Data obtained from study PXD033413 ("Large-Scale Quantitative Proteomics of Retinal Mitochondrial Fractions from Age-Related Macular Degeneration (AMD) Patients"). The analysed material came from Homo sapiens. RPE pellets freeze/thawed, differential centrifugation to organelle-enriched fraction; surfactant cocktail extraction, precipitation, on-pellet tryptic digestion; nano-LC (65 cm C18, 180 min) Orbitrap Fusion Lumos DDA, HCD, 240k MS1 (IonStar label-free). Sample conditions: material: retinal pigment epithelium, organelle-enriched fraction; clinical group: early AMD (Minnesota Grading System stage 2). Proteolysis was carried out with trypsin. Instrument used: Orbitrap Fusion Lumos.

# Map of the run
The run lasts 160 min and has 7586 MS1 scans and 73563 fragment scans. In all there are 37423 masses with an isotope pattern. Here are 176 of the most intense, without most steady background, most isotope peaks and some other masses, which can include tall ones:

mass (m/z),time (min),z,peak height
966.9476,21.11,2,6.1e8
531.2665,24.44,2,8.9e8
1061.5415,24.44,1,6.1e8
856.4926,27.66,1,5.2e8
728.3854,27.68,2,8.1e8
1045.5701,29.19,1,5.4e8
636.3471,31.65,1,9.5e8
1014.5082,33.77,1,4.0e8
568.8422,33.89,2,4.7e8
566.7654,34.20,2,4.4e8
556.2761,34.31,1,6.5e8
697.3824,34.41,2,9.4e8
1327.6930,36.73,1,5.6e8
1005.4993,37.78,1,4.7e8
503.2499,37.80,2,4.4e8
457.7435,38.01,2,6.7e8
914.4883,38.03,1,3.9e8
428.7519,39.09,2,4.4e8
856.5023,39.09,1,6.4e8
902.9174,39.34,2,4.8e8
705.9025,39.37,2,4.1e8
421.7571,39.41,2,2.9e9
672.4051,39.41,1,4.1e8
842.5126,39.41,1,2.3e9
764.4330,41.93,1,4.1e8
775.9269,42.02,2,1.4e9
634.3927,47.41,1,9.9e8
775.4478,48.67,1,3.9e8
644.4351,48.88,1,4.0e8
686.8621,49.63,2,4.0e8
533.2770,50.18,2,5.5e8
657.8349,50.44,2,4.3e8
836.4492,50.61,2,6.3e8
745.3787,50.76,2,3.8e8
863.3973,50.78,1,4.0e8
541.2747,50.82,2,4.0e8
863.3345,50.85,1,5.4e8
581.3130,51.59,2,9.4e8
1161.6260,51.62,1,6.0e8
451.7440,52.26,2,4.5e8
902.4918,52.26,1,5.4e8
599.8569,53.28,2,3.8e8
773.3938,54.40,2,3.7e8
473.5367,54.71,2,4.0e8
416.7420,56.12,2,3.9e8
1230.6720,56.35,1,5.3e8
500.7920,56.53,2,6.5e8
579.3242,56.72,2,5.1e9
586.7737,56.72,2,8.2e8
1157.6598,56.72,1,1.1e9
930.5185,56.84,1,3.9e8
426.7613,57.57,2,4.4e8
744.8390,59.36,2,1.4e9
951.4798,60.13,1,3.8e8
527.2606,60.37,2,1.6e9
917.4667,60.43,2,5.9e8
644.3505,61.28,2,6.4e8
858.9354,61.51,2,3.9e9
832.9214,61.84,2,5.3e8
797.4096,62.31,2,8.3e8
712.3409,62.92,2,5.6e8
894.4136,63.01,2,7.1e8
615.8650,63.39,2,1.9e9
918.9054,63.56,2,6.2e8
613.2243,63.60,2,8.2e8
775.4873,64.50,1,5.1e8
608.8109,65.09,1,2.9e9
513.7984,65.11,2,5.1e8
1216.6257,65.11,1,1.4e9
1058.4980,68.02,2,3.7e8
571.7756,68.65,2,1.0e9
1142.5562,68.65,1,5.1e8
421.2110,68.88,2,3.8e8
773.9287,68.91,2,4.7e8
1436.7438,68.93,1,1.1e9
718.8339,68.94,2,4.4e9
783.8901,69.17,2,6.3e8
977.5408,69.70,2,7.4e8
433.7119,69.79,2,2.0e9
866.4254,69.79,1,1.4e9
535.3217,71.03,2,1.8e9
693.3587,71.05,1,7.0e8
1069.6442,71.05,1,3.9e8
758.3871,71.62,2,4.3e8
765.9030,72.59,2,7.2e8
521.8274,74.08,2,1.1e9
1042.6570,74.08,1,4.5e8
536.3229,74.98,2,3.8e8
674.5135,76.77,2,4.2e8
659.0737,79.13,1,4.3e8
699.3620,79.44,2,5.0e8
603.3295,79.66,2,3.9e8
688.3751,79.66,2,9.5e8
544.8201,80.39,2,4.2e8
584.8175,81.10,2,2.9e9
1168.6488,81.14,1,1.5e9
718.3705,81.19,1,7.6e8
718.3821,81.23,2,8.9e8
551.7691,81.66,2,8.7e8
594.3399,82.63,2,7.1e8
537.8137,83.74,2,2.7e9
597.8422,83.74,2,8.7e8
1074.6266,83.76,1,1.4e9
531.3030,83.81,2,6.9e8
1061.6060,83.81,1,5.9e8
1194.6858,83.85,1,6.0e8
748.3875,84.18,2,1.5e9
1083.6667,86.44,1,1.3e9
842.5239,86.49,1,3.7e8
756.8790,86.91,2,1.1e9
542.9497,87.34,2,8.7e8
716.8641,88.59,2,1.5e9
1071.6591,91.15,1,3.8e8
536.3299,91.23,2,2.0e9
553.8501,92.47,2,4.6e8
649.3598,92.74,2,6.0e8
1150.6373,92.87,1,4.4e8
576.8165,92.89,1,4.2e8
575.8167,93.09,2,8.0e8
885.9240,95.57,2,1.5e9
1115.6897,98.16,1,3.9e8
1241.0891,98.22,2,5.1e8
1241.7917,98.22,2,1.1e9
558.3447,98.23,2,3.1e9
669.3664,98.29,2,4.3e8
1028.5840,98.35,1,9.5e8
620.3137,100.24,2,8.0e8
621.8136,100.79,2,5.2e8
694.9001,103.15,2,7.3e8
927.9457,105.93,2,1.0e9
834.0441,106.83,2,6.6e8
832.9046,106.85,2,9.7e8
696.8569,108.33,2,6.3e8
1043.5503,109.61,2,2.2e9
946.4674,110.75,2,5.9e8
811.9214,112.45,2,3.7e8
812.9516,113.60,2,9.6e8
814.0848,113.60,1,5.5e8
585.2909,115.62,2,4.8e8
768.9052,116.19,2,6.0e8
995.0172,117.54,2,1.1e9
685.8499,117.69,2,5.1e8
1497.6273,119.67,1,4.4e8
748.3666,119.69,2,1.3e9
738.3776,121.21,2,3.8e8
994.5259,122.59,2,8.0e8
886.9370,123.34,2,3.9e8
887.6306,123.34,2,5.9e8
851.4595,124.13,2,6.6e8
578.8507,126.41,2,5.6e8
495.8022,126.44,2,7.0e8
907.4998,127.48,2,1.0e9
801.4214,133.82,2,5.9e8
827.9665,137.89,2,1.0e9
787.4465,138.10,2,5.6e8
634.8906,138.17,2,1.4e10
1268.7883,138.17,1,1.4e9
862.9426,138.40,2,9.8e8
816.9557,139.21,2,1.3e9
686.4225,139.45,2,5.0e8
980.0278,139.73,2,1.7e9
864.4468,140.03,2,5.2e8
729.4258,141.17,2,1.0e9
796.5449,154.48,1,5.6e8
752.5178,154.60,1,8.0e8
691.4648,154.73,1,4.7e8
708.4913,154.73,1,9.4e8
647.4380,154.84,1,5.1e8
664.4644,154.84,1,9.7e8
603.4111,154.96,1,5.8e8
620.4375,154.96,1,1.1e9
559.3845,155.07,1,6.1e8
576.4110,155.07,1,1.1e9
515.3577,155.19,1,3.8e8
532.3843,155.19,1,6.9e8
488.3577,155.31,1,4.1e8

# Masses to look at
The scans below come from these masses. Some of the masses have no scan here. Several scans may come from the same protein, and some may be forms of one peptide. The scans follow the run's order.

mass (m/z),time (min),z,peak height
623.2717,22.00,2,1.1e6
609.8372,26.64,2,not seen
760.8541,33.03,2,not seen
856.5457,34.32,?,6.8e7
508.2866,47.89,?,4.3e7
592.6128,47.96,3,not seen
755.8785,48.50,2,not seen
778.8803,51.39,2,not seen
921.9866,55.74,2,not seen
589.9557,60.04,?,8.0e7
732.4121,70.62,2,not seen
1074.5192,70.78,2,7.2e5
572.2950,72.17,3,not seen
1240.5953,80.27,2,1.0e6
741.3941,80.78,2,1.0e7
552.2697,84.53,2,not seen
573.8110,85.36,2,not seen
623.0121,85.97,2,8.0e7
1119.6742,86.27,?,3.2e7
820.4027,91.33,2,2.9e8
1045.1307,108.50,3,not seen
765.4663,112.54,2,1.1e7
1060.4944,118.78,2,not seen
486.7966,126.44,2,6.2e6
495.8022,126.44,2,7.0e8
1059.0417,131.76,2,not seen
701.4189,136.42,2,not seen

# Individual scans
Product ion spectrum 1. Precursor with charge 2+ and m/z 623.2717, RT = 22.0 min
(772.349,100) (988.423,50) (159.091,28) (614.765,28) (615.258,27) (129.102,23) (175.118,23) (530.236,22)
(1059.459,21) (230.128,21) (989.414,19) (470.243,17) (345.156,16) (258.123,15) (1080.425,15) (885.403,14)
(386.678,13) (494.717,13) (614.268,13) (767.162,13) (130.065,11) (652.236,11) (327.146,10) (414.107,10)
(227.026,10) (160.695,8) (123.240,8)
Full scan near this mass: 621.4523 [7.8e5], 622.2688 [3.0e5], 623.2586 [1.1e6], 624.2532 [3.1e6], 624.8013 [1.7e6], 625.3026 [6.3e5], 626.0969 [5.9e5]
Best candidate: WASEPEHD(-h2o)HR
Confidence in the match: likely
Not ruled out: WASEPE(-h2o)HDHR, long shot
Annotated peaks for the leading candidate:
mz,ion
175.118,y1
772.349,y6
386.678,y6^2
988.423,y8
494.717,y8^2
1059.459,y9
530.236,y9^2
258.123,b2
345.156,b3
327.146,b3-H2O
230.128,a2
614.268,precursor-H2O^2
614.765,precursor-NH3^2
159.091,imm W

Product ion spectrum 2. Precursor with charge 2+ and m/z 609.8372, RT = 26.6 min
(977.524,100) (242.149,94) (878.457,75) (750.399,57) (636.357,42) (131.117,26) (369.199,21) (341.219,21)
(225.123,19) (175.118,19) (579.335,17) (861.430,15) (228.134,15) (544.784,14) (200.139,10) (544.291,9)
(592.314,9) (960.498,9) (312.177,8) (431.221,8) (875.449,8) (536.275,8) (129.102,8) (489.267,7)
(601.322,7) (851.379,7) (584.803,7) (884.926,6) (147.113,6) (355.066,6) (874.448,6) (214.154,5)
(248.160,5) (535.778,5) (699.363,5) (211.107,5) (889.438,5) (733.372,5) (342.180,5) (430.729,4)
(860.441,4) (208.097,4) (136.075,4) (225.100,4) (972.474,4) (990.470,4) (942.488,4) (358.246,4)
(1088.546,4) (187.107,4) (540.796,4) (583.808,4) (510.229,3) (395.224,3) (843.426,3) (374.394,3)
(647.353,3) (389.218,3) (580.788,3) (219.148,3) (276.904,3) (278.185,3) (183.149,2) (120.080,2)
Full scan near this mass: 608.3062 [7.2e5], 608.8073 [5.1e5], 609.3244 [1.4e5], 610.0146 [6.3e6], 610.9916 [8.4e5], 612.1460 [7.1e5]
Best candidate: LQVQNGPIGHR
Confidence in the match: near certain
Annotated peaks:
mz,ion
175.118,y1
312.177,y2
369.199,y3
579.335,y5
636.357,y6
750.399,y7
878.457,y8
977.524,y9
489.267,y9^2
242.149,b2
341.219,b3
733.372,y7-NH3
861.430,y8-NH3
431.221,y8-NH3^2
960.498,y9-NH3
544.784,y10-NH3^2
225.123,b2-NH3
214.154,a2
601.322,precursor-NH3^2
200.139,internal QV-CO
228.134,internal QV

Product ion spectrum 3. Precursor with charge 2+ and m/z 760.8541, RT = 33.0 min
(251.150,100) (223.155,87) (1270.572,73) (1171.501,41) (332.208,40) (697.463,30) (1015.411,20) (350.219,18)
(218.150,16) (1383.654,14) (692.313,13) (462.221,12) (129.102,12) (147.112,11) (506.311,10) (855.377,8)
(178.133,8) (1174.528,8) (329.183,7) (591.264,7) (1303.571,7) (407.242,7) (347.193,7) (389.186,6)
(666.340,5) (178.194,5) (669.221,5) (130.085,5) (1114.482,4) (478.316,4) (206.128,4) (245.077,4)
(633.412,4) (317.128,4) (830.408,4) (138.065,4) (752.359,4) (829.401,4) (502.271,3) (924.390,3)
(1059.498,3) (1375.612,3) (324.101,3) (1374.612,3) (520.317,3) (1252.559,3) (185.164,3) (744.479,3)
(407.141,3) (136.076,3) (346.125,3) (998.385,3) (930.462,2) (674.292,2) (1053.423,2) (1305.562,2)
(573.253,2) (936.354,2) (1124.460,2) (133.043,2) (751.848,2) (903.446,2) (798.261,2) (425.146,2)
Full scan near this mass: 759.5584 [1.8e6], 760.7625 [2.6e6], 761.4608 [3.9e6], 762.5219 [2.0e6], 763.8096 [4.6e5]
Best candidate: HLVGVC(cam)YTEDEAK
Confidence in the match: near certain
Annotated peaks:
mz,ion
147.112,y1
218.150,y2
347.193,y3
462.221,y4
591.264,y5
692.313,y6
855.377,y7
1015.411,y8
1114.482,y9
1171.501,y10
1270.572,y11
1383.654,y12
251.150,b2
350.219,b3
407.242,b4
506.311,b5
666.340,b6
829.401,b7
930.462,b8
1059.498,b9
1174.528,b10
1303.571,b11
1374.612,b12
129.102,y1-H2O
130.085,y1-NH3
329.183,y3-H2O
573.253,y5-H2O
674.292,y6-H2O
998.385,y8-NH3
1252.559,y11-H2O
332.208,b3-H2O
223.155,a2
478.316,a5
751.848,precursor-H2O^2
245.077,internal ED
317.128,internal GVC(cam)
324.101,internal C(cam)Y
346.125,internal TED
133.043,imm C(cam)
136.076,imm Y
1375.612,b12 M+1

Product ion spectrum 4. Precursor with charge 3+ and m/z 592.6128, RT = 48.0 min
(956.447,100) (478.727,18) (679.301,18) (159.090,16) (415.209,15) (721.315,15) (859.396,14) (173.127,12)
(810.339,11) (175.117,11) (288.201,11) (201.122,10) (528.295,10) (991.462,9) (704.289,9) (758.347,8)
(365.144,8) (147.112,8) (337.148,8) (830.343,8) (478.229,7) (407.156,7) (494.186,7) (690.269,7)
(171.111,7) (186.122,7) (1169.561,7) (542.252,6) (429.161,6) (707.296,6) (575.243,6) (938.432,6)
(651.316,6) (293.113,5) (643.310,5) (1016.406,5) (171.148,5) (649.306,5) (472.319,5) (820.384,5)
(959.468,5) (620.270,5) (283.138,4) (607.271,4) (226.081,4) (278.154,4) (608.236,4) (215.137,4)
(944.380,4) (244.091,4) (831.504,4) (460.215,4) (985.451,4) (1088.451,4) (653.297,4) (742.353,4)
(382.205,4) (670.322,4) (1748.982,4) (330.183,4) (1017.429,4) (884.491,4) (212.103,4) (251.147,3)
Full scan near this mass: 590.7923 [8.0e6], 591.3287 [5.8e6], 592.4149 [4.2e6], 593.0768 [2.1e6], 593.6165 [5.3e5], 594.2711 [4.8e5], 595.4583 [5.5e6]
Best candidate: ISGGYENVPTDDIHMK
Confidence in the match: near certain
Annotated peaks:
mz,ion
147.112,y1
278.154,y2
415.209,y3
528.295,y4
758.347,y6
859.396,y7
956.447,y8
478.727,y8^2
1169.561,y10
201.122,b2
478.229,b5
607.271,b6
721.315,b7
820.384,b8
938.432,y8-H2O
460.215,b5-H2O
704.289,b7-NH3
173.127,a2
226.081,internal EN-H2O
244.091,internal EN
251.147,internal IH
293.113,internal YE
365.144,internal SGGY
407.156,internal YEN
429.161,internal PTDD
679.301,internal PTDDIH

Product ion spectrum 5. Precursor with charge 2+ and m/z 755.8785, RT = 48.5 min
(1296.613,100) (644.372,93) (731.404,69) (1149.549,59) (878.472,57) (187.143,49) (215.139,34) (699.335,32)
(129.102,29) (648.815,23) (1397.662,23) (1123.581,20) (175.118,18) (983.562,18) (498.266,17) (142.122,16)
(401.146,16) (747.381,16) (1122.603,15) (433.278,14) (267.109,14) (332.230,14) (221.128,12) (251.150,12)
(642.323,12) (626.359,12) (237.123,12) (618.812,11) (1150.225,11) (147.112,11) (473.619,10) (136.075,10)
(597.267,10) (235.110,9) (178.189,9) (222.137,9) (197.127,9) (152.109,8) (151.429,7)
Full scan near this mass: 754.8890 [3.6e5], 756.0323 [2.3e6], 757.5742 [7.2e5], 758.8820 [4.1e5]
Best candidate: LTFD(-h2o)SSFSPNTGKK
Confidence in the match: toss-up
Not ruled out: LTFDS(-h2o)SFSPNTGKK, long shot; LTFDSS(-h2o)FSPNTGKK, long shot
Annotated peaks for the leading candidate:
mz,ion
147.112,y1
332.230,y3
433.278,y4
644.372,y6
731.404,y7
878.472,y8
1149.549,y11
1296.613,y12
648.815,y12^2
1397.662,y13
699.335,y13^2
215.139,b2
129.102,y1-H2O
626.359,y6-H2O
197.127,b2-H2O
187.143,a2
235.110,internal SF
498.266,internal PNTGK

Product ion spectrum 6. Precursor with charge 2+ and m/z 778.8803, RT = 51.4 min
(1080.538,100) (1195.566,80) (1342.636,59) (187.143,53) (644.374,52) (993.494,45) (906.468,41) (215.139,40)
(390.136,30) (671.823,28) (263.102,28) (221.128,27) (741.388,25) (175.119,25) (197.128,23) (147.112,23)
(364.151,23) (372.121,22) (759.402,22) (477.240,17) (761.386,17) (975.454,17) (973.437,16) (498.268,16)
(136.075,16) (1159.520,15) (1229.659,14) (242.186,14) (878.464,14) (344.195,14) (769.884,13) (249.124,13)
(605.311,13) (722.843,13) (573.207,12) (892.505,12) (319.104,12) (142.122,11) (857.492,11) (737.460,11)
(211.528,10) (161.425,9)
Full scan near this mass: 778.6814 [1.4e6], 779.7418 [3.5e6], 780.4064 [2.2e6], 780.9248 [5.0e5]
Best candidate: LTFDSSFS(fo)PNTGKK
Confidence in the match: very likely
Annotated peaks:
mz,ion
147.112,y1
644.374,y6
759.402,y7
906.468,y8
993.494,y9
1080.538,y10
1195.566,y11
1342.636,y12
671.823,y12^2
215.139,b2
477.240,b4
741.388,y7-H2O
197.128,b2-H2O
344.195,b3-H2O
187.143,a2
769.884,precursor-H2O^2
221.128,internal TF-CO
249.124,internal TF
263.102,internal FD
364.151,internal TFD
498.268,internal PNTGK

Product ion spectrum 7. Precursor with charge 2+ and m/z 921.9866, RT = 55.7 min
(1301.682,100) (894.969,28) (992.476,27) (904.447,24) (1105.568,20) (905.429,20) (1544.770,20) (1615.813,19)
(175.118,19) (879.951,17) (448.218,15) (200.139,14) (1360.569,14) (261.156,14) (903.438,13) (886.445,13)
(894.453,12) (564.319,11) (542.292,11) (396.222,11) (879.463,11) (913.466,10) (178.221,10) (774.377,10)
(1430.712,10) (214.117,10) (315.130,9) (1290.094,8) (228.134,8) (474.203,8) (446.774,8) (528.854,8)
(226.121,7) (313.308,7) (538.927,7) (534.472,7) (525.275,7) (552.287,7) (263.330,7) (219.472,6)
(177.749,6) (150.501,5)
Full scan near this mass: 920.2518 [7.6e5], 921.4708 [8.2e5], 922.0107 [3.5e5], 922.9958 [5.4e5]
Best candidate: KVANEPVLAFTQGSPER
Confidence in the match: near certain
Annotated peaks:
mz,ion
175.118,y1
774.377,y7
992.476,y9
1105.568,y10
1301.682,y12
1430.712,y13
1544.770,y14
1615.813,y15
542.292,b5
903.438,y8-H2O
396.222,b4-NH3
525.275,b5-NH3
913.466,precursor-NH3^2
315.130,internal ANE
448.218,internal AFTQ

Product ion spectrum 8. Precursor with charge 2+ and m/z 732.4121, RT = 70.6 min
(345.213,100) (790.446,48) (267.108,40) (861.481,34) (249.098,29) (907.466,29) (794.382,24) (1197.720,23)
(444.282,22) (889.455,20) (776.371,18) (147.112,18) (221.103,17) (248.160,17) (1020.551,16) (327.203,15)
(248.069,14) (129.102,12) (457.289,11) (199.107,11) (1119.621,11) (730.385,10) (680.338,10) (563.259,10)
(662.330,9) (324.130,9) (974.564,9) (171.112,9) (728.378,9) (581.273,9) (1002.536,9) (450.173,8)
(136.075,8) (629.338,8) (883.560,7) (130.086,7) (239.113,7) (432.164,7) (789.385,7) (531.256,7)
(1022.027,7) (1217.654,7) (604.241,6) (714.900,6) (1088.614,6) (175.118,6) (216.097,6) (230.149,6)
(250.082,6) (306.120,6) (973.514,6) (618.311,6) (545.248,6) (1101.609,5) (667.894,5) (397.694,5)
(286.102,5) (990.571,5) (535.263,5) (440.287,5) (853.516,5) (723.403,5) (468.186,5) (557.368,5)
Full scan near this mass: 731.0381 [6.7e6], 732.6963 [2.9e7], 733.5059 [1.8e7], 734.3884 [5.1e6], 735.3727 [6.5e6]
Best candidate: EHGGSIVNIIVPTK
Confidence in the match: near certain
Annotated peaks:
mz,ion
147.112,y1
248.160,y2
345.213,y3
444.282,y4
557.368,y5
883.560,y8
1197.720,y12
667.894,y13^2
267.108,b2
324.130,b3
468.186,b5
581.273,b6
680.338,b7
794.382,b8
397.694,b8^2
907.466,b9
1020.551,b10
1119.621,b11
129.102,y1-H2O
130.086,y1-NH3
230.149,y2-H2O
327.203,y3-H2O
249.098,b2-H2O
306.120,b3-H2O
450.173,b5-H2O
563.259,b6-H2O
662.330,b7-H2O
776.371,b8-H2O
889.455,b9-H2O
1002.536,b10-H2O
1101.609,b11-H2O
239.113,a2
723.403,precursor-H2O^2
171.112,internal PT-CO
199.107,internal PT
440.287,internal IVNI
Apparently also in the isolation window: SC(cam)ENLAPFNTALK, charge 2, m/z 732.86; its peaks: b2 248.069, b5 604.241, y7 790.446, y8 861.481, y9 974.564, y10 1088.614, y11 1217.654

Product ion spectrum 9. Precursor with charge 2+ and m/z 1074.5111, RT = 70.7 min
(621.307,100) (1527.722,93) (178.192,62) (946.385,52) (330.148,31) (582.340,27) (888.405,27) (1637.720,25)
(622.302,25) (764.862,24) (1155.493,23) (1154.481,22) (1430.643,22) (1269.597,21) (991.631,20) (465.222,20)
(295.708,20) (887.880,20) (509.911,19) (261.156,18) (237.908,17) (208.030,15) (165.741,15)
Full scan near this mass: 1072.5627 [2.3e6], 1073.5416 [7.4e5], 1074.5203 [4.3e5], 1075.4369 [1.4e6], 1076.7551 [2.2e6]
Best candidate: KPTMYPPWDSTFDAHINK
Confidence in the match: very likely
Annotated peaks:
mz,ion
261.156,y2
582.340,y5
1430.643,y12
1527.722,y13
621.307,b5
1637.720,b14
330.148,internal PTM

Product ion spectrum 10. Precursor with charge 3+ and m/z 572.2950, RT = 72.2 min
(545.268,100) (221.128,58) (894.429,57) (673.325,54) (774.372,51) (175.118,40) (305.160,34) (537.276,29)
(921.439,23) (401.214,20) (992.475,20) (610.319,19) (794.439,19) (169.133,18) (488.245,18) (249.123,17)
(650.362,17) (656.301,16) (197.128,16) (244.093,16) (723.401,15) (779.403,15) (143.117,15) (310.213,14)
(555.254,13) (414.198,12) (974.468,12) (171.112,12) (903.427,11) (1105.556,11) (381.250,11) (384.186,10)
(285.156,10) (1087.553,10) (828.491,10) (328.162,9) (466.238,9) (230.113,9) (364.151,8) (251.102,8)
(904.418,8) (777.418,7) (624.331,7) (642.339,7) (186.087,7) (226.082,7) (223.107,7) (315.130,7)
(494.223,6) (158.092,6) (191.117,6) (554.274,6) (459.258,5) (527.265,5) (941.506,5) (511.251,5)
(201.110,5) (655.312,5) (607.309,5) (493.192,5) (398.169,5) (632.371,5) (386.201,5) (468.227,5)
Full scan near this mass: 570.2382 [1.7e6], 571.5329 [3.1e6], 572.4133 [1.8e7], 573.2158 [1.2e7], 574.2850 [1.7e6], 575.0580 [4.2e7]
Compared with scan 7, this peptide measures about 128.10 Da lighter. Shared peaks include scan 7's y1, y7, y9 and y10. Moved by the same mass: that scan's b5 to 414.198 (b4 here).
Best candidate: VANEPVLAFTQGSPER
Confidence in the match: near certain
Annotated peaks:
mz,ion
175.118,y1
401.214,y3
201.110,y3^2
488.245,y4
545.268,y5
673.325,y6
774.372,y7
921.439,y8
992.475,y9
1105.556,y10
171.112,b2
285.156,b3
414.198,b4
511.251,b5
610.319,b6
723.401,b7
794.439,b8
941.506,b9
158.092,y1-NH3
384.186,y3-NH3
655.312,y6-H2O
656.301,y6-NH3
328.162,y6-H2O^2
903.427,y8-H2O
904.418,y8-NH3
974.468,y9-H2O
1087.553,y10-H2O
642.339,y12-H2O^2
494.223,b5-NH3
777.418,b8-NH3
143.117,a2
386.201,a4
169.133,internal PV-CO
186.087,internal AN
197.128,internal PV
221.128,internal FT-CO
226.082,internal NE-H2O
230.113,internal TQ
244.093,internal NE
249.123,internal FT
310.213,internal PVL
315.130,internal ANE
381.250,internal PVLA

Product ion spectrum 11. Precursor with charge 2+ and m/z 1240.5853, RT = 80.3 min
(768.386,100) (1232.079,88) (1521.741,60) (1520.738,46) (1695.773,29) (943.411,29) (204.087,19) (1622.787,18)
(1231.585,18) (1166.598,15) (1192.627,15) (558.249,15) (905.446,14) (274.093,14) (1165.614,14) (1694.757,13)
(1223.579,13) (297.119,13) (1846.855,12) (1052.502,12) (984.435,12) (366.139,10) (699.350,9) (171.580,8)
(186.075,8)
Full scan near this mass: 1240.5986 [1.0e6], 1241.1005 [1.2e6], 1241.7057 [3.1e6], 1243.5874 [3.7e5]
Best candidate: QGGASQSDKTPEELFHPLGAD(-h2o)SQV
Confidence in the match: long shot
Not ruled out: QGGASQSDKTPEELFHPLGADS(-h2o)QV, long shot
Annotated peaks for the leading candidate:
mz,ion
558.249,y6
768.386,y8
905.446,y9
1052.502,y10
1520.738,y14
297.119,b4-NH3
943.411,b10-NH3
1694.757,b16-H2O
1695.773,b16-NH3
1231.585,precursor-H2O^2
1232.079,precursor-NH3^2
1521.741,y14 M+1

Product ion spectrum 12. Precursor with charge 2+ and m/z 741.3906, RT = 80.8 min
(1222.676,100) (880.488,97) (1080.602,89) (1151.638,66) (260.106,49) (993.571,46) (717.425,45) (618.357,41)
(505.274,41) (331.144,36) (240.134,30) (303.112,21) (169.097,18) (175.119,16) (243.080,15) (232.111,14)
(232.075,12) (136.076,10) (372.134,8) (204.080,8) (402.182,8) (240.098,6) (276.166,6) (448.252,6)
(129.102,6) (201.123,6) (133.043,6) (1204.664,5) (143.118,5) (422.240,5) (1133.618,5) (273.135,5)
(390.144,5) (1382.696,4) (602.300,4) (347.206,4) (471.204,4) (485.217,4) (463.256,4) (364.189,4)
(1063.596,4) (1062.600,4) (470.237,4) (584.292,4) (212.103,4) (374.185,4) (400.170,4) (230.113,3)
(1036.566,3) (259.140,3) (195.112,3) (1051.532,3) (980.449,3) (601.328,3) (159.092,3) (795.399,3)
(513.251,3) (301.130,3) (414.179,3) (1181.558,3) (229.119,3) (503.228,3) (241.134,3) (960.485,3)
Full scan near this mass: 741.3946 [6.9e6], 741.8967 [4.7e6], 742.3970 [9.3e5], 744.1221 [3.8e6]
Best candidate: VC(cam)AASLYVLGTATR
Confidence in the match: near certain
Annotated peaks:
mz,ion
175.119,y1
276.166,y2
347.206,y3
448.252,y4
505.274,y5
618.357,y6
717.425,y7
880.488,y8
993.571,y9
1080.602,y10
1151.638,y11
1222.676,y12
1382.696,y13
260.106,b2
331.144,b3
402.182,b4
602.300,b6
259.140,y2-NH3
601.328,y6-NH3
1062.600,y10-H2O
1133.618,y11-H2O
1204.664,y12-H2O
471.204,b5-H2O
584.292,b6-H2O
232.111,a2
374.185,a4
201.123,internal SL
204.080,internal C(cam)A-CO
212.103,internal AAS-H2O
230.113,internal AAS
232.075,internal C(cam)A
303.112,internal C(cam)AA
364.189,internal SLY
390.144,internal C(cam)AAS
463.256,internal SLYV
133.043,imm C(cam)
136.076,imm Y
1063.596,y10-H2O M+1

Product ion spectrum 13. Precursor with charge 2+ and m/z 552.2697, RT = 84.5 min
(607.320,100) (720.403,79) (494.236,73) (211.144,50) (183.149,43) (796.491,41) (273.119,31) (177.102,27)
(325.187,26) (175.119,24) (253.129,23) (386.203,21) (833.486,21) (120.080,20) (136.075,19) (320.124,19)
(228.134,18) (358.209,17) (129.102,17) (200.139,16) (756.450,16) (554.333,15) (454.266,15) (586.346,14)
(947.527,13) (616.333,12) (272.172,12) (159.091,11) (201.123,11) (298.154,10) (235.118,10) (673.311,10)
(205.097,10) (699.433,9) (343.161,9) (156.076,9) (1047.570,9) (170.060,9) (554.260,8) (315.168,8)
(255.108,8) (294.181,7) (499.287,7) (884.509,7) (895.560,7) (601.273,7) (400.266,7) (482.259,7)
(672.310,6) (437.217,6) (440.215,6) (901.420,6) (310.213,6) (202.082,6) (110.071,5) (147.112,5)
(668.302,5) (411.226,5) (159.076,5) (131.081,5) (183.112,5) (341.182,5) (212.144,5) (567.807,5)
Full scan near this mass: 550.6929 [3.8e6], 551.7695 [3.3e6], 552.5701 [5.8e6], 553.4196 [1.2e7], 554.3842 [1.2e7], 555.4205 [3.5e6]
Best candidate: no peptide assigned

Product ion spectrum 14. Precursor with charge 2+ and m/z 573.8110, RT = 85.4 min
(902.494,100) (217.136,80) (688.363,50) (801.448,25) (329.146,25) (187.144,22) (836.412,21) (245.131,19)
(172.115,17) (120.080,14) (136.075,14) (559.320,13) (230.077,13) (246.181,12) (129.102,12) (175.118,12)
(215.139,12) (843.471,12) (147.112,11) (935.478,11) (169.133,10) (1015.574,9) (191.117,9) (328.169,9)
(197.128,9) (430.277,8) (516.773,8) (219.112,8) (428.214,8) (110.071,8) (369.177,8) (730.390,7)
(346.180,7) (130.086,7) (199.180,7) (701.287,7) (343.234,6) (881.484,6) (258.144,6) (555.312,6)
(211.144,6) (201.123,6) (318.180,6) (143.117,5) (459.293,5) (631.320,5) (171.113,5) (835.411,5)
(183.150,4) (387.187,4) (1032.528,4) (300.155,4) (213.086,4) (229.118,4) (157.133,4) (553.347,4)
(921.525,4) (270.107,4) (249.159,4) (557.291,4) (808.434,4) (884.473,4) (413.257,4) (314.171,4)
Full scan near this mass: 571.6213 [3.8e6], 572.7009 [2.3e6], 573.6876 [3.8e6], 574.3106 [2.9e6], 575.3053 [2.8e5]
Best candidate: MITIEEALAR
Confidence in the match: near certain
Annotated peaks:
mz,ion
175.118,y1
430.277,y4
559.320,y5
688.363,y6
801.448,y7
902.494,y8
1015.574,y9
245.131,b2
346.180,b3
328.169,b3-H2O
217.136,a2
318.180,a3
187.144,internal IT-CO
197.128,internal IT-H2O
215.139,internal IT
314.171,internal EAL

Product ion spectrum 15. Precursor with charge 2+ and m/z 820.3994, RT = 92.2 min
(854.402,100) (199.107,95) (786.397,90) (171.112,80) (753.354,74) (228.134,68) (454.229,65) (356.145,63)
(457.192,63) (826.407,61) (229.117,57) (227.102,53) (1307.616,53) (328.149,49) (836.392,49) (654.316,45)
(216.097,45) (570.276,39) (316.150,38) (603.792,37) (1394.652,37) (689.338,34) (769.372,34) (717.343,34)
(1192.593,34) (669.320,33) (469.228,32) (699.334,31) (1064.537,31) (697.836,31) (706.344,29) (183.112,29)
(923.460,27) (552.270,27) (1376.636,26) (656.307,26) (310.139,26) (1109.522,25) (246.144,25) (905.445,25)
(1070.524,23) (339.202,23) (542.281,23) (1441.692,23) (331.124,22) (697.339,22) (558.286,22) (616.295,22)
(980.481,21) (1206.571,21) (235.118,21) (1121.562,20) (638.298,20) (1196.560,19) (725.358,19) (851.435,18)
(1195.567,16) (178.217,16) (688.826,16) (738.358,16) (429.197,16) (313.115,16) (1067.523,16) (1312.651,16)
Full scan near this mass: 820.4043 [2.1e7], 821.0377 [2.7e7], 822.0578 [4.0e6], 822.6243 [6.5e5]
Best candidate: TPEELFHPLGADSQV
Confidence in the match: near certain
Annotated peaks:
mz,ion
246.144,y2
689.338,y7
786.397,y8
923.460,y9
1070.524,y10
1312.651,y12
1441.692,y13
199.107,b2
328.149,b3
457.192,b4
570.276,b5
717.343,b6
854.402,b7
1064.537,b9
1121.562,b10
1192.593,b11
1307.616,b12
654.316,b12^2
1394.652,b13
697.836,b13^2
228.134,y2-H2O
229.117,y2-NH3
316.150,y3-NH3
769.372,y8-NH3
905.445,y9-H2O
310.139,b3-H2O
552.270,b5-H2O
699.334,b6-H2O
836.392,b7-H2O
1376.636,b13-H2O
688.826,b13-H2O^2
753.354,b14-NH3^2
171.112,a2
429.197,a4
542.281,a5
826.407,a7
216.097,internal SQ
227.102,internal PE
235.118,internal HP
313.115,internal DSQ-H2O
331.124,internal DSQ
339.202,internal PLGA
356.145,internal PEE
454.229,internal PLGAD
469.228,internal PEEL
616.295,internal PEELF

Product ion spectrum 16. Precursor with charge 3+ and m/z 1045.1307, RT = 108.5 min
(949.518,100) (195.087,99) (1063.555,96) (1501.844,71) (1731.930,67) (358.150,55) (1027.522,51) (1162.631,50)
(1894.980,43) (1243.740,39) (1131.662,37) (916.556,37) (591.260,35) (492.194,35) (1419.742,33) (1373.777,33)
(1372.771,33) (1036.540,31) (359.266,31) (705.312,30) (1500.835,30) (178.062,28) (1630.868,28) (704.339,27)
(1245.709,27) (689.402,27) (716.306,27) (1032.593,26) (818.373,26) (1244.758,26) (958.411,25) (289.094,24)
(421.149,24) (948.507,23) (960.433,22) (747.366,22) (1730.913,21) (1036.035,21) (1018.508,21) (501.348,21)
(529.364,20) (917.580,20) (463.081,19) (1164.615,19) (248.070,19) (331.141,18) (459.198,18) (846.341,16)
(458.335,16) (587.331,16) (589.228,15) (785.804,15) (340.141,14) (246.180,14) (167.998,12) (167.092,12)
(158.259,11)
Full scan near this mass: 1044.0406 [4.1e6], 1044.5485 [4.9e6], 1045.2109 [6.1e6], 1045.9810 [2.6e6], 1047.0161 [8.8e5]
Best candidate: IGLSNFDC(cam)GSC(cam)QSC(cam)QGEAVNPYC(cam)AVLVK
Confidence in the match: very likely
Annotated peaks:
mz,ion
246.180,y2
359.266,y3
458.335,y4
529.364,y5
689.402,y6
949.518,y8
1063.555,y9
1162.631,y10
1419.742,y13
747.366,b7
492.194,internal PYC(cam)A
591.260,internal PYC(cam)AV
704.339,internal PYC(cam)AVL

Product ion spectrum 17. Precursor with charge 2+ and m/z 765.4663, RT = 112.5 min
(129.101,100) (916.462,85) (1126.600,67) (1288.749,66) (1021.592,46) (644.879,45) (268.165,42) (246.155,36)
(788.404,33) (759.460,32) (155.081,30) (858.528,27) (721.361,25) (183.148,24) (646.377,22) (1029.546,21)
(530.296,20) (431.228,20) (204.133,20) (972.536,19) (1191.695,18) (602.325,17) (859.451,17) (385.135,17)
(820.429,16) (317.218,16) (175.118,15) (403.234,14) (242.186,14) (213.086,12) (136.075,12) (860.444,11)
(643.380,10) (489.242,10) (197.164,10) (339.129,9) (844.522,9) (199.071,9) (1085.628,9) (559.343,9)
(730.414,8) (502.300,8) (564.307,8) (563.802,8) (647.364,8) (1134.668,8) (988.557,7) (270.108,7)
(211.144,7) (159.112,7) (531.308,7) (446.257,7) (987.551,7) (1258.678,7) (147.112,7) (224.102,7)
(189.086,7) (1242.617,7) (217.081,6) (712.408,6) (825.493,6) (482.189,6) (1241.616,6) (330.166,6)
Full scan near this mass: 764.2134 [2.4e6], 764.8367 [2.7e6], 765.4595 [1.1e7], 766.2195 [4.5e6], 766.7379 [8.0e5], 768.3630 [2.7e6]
Best candidate: KIPGIYVLSLEIGK
Confidence in the match: near certain
Annotated peaks:
mz,ion
147.112,y1
204.133,y2
317.218,y3
446.257,y4
559.343,y5
646.377,y6
759.460,y7
858.528,y8
1021.592,y9
1134.668,y10
1191.695,y11
1288.749,y12
644.879,y12^2
242.186,b2
129.101,y1-H2O
268.165,internal IPG
330.166,internal SLE
431.228,internal PGIY
530.296,internal PGIYV
643.380,internal PGIYVL
136.075,imm Y

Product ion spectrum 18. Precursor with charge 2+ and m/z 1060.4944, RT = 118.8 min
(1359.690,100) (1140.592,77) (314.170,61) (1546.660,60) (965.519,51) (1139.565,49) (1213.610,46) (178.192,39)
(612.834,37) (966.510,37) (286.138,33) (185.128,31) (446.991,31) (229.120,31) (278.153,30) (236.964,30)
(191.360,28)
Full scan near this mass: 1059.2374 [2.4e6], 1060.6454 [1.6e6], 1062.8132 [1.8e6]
Best candidate: LAEFIDFLDKNDEEYMK
Confidence in the match: very likely
Annotated peaks:
mz,ion
278.153,y2
1546.660,y12
185.128,b2
314.170,b3

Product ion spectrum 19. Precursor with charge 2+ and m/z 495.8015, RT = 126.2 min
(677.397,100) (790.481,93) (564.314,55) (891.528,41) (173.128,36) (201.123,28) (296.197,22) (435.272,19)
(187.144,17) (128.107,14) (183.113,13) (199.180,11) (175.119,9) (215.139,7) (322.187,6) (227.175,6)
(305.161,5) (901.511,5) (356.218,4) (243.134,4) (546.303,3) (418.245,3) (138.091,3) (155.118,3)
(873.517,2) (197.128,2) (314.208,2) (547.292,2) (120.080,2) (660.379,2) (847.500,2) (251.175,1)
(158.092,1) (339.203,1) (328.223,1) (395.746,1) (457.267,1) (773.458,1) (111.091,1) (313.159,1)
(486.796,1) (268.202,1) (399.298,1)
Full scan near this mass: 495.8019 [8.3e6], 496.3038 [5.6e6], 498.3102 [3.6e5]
Best candidate: VTILELFR
Confidence in the match: near certain
Annotated peaks:
mz,ion
175.119,y1
322.187,y2
435.272,y3
564.314,y4
677.397,y5
339.203,y5^2
790.481,y6
395.746,y6^2
891.528,y7
201.123,b2
314.208,b3
158.092,y1-NH3
305.161,y2-NH3
418.245,y3-NH3
546.303,y4-H2O
547.292,y4-NH3
773.458,y6-NH3
873.517,y7-H2O
183.113,b2-H2O
296.197,b3-H2O
173.128,a2
486.796,precursor-H2O^2
187.144,internal TI-CO
197.128,internal TI-H2O
199.180,internal IL-CO
215.139,internal TI
227.175,internal IL
243.134,internal LE
328.223,internal TIL
356.218,internal ILE
457.267,internal TILE
120.080,imm F

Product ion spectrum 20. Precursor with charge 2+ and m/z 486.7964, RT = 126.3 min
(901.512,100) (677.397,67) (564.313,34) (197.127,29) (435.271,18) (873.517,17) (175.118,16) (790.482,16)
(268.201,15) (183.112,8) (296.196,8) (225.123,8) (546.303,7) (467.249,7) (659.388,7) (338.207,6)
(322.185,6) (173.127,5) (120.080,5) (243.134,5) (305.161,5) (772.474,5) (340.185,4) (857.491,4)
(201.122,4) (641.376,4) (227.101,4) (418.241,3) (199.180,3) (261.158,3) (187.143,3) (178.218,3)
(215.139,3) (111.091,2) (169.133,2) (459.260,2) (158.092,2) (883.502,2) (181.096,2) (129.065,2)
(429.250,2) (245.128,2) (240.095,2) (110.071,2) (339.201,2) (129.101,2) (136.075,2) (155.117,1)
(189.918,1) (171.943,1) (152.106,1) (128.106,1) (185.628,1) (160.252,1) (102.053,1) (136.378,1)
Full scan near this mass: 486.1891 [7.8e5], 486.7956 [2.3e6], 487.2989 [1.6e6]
Compared with scan 19, the neutral mass is about 18.01 Da lighter. Shared peaks include scan 19's y1, y2, y3, y4, y5, y5^2 and y6. Moved by the same mass: scan 19's b2 to 183.112, b3 to 296.196, y7 to 873.517.
Best candidate: VT(-h2o)ILELFR
Confidence in the match: very likely
Annotated peaks:
mz,ion
175.118,y1
322.185,y2
435.271,y3
564.313,y4
677.397,y5
339.201,y5^2
790.482,y6
873.517,y7
183.112,b2
296.196,b3
158.092,y1-NH3
305.161,y2-NH3
418.241,y3-NH3
546.303,y4-H2O
659.388,y5-H2O
772.474,y6-H2O
155.117,a2
268.201,a3
169.133,internal T(-h2o)I-CO
197.127,internal T(-h2o)I
215.139,internal LE-CO
225.123,internal LE-H2O
243.134,internal LE
261.158,internal LF
102.053,imm E
120.080,imm F

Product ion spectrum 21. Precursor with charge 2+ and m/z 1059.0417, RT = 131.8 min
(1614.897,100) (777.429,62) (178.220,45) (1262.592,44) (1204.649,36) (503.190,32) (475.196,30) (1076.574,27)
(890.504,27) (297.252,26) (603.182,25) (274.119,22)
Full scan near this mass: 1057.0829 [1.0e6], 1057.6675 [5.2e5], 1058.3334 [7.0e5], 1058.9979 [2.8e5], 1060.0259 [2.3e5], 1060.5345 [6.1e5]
Best candidate: HSDYPLSLQWLPGTAYLR
Confidence in the match: very likely
Annotated peaks:
mz,ion
777.429,y7
890.504,y8
1076.574,y9
1204.649,y10
1614.897,y14
503.190,b4
475.196,a4

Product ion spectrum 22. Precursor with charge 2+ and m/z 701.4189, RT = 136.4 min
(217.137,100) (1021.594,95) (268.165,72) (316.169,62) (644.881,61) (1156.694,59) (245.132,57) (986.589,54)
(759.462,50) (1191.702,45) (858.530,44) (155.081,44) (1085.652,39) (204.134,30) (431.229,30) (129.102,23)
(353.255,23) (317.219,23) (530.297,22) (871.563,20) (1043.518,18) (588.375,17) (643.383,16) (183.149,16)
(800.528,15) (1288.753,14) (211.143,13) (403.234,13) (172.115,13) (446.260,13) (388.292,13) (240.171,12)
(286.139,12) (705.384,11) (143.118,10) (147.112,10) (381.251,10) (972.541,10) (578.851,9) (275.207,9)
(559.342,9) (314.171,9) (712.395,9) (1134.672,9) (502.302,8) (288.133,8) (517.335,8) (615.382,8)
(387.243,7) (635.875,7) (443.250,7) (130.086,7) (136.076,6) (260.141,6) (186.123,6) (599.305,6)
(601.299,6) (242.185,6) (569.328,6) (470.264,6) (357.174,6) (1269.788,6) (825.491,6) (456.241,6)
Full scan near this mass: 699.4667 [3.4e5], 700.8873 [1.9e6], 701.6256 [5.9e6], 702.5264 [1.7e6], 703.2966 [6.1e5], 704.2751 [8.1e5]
Against scan 17, the neutral mass is about 128.09 Da lighter. Recurring here: scan 17's y5, y7, y8, y9, y10, y11, y12 and y12^2.
Best candidate: IPGIYVLSLEIGK
Confidence in the match: near certain
Annotated peaks:
mz,ion
147.112,y1
204.134,y2
317.219,y3
446.260,y4
559.342,y5
759.462,y7
858.530,y8
1021.594,y9
1134.672,y10
1191.702,y11
1288.753,y12
644.881,y12^2
211.143,b2
268.165,b3
381.251,b4
643.383,b6
129.102,y1-H2O
130.086,y1-NH3
186.123,y2-H2O
502.302,y9-H2O^2
635.875,y12-H2O^2
825.491,b8-H2O
183.149,a2
240.171,a3
353.255,a4
615.382,a6
155.081,internal PG
431.229,internal PGIY
443.250,internal LSLE
530.297,internal PGIYV
136.076,imm Y

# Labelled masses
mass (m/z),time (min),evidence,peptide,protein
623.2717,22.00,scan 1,WASEPEHD(-h2o)HR (site uncertain),CYC1
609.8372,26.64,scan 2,LQVQNGPIGHR,SYNJ2BP
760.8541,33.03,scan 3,HLVGVC(cam)YTEDEAK,CYC1
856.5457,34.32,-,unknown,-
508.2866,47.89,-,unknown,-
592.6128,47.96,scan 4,ISGGYENVPTDDIHMK,PLOD2
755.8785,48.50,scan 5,LTFD(-h2o)SSFSPNTGKK (site uncertain),VDAC1
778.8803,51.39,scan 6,LTFDSSFS(fo)PNTGKK,VDAC1
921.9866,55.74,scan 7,KVANEPVLAFTQGSPER,ALDH4A1
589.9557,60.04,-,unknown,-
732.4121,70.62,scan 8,EHGGSIVNIIVPTK,PECR
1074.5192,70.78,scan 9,KPTMYPPWDSTFDAHINK,PRKCQ
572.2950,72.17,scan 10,VANEPVLAFTQGSPER,ALDH4A1
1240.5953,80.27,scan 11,QGGASQSDKTPEELFHPLGAD(-h2o)SQV (only a guess),"SLC2A1, if the peptide is right"
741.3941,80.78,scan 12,VC(cam)AASLYVLGTATR,MTFP1
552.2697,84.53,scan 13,unknown,-
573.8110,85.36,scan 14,MITIEEALAR,SASH1
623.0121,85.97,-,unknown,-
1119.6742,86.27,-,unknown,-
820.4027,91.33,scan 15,TPEELFHPLGADSQV,SLC2A1
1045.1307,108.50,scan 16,IGLSNFDC(cam)GSC(cam)QSC(cam)QGEAVNPYC(cam)AVLVK,PRKCQ
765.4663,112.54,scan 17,KIPGIYVLSLEIGK,PPT1
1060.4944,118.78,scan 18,LAEFIDFLDKNDEEYMK,FUT11
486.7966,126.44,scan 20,VT(-h2o)ILELFR,SLC2A1
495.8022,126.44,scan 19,VTILELFR,SLC2A1
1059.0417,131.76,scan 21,HSDYPLSLQWLPGTAYLR,FUT11
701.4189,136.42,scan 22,IPGIYVLSLEIGK,PPT1

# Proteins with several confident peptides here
- Scans 1 and 3: 2 peptides of Cytochrome c1, heme protein, mitochondrial (CYC1, P08574). These scans cover residues 134-146 and 276-285 of its 325 residues.
- Scans 7 and 10: 2 peptides of Delta-1-pyrroline-5-carboxylate dehydrogenase, mitochondrial (ALDH4A1, P30038). These scans cover residues 31-47 of its 563 residues.
- Scans 9 and 16: 2 peptides of Protein kinase C theta type (PRKCQ, Q04759). These scans cover residues 7-34 and 49-66 of its 706 residues.
- Scans 15, 19 and 20: 2 peptides of Solute carrier family 2, facilitated glucose transporter member 1 (SLC2A1, P11166). These scans cover residues 257-264 and 478-492 of its 492 residues. Scan 11 may belong here too.
- Scans 17 and 22: 2 peptides of Palmitoyl-protein thioesterase 1 (PPT1, P50897). These scans cover residues 61-74 of its 306 residues.
- Scans 18 and 21: 2 peptides of GDP-fucose protein O-fucosyltransferase 4 (FUT11, Q495W5). These scans cover residues 174-191 and 333-349 of its 492 residues.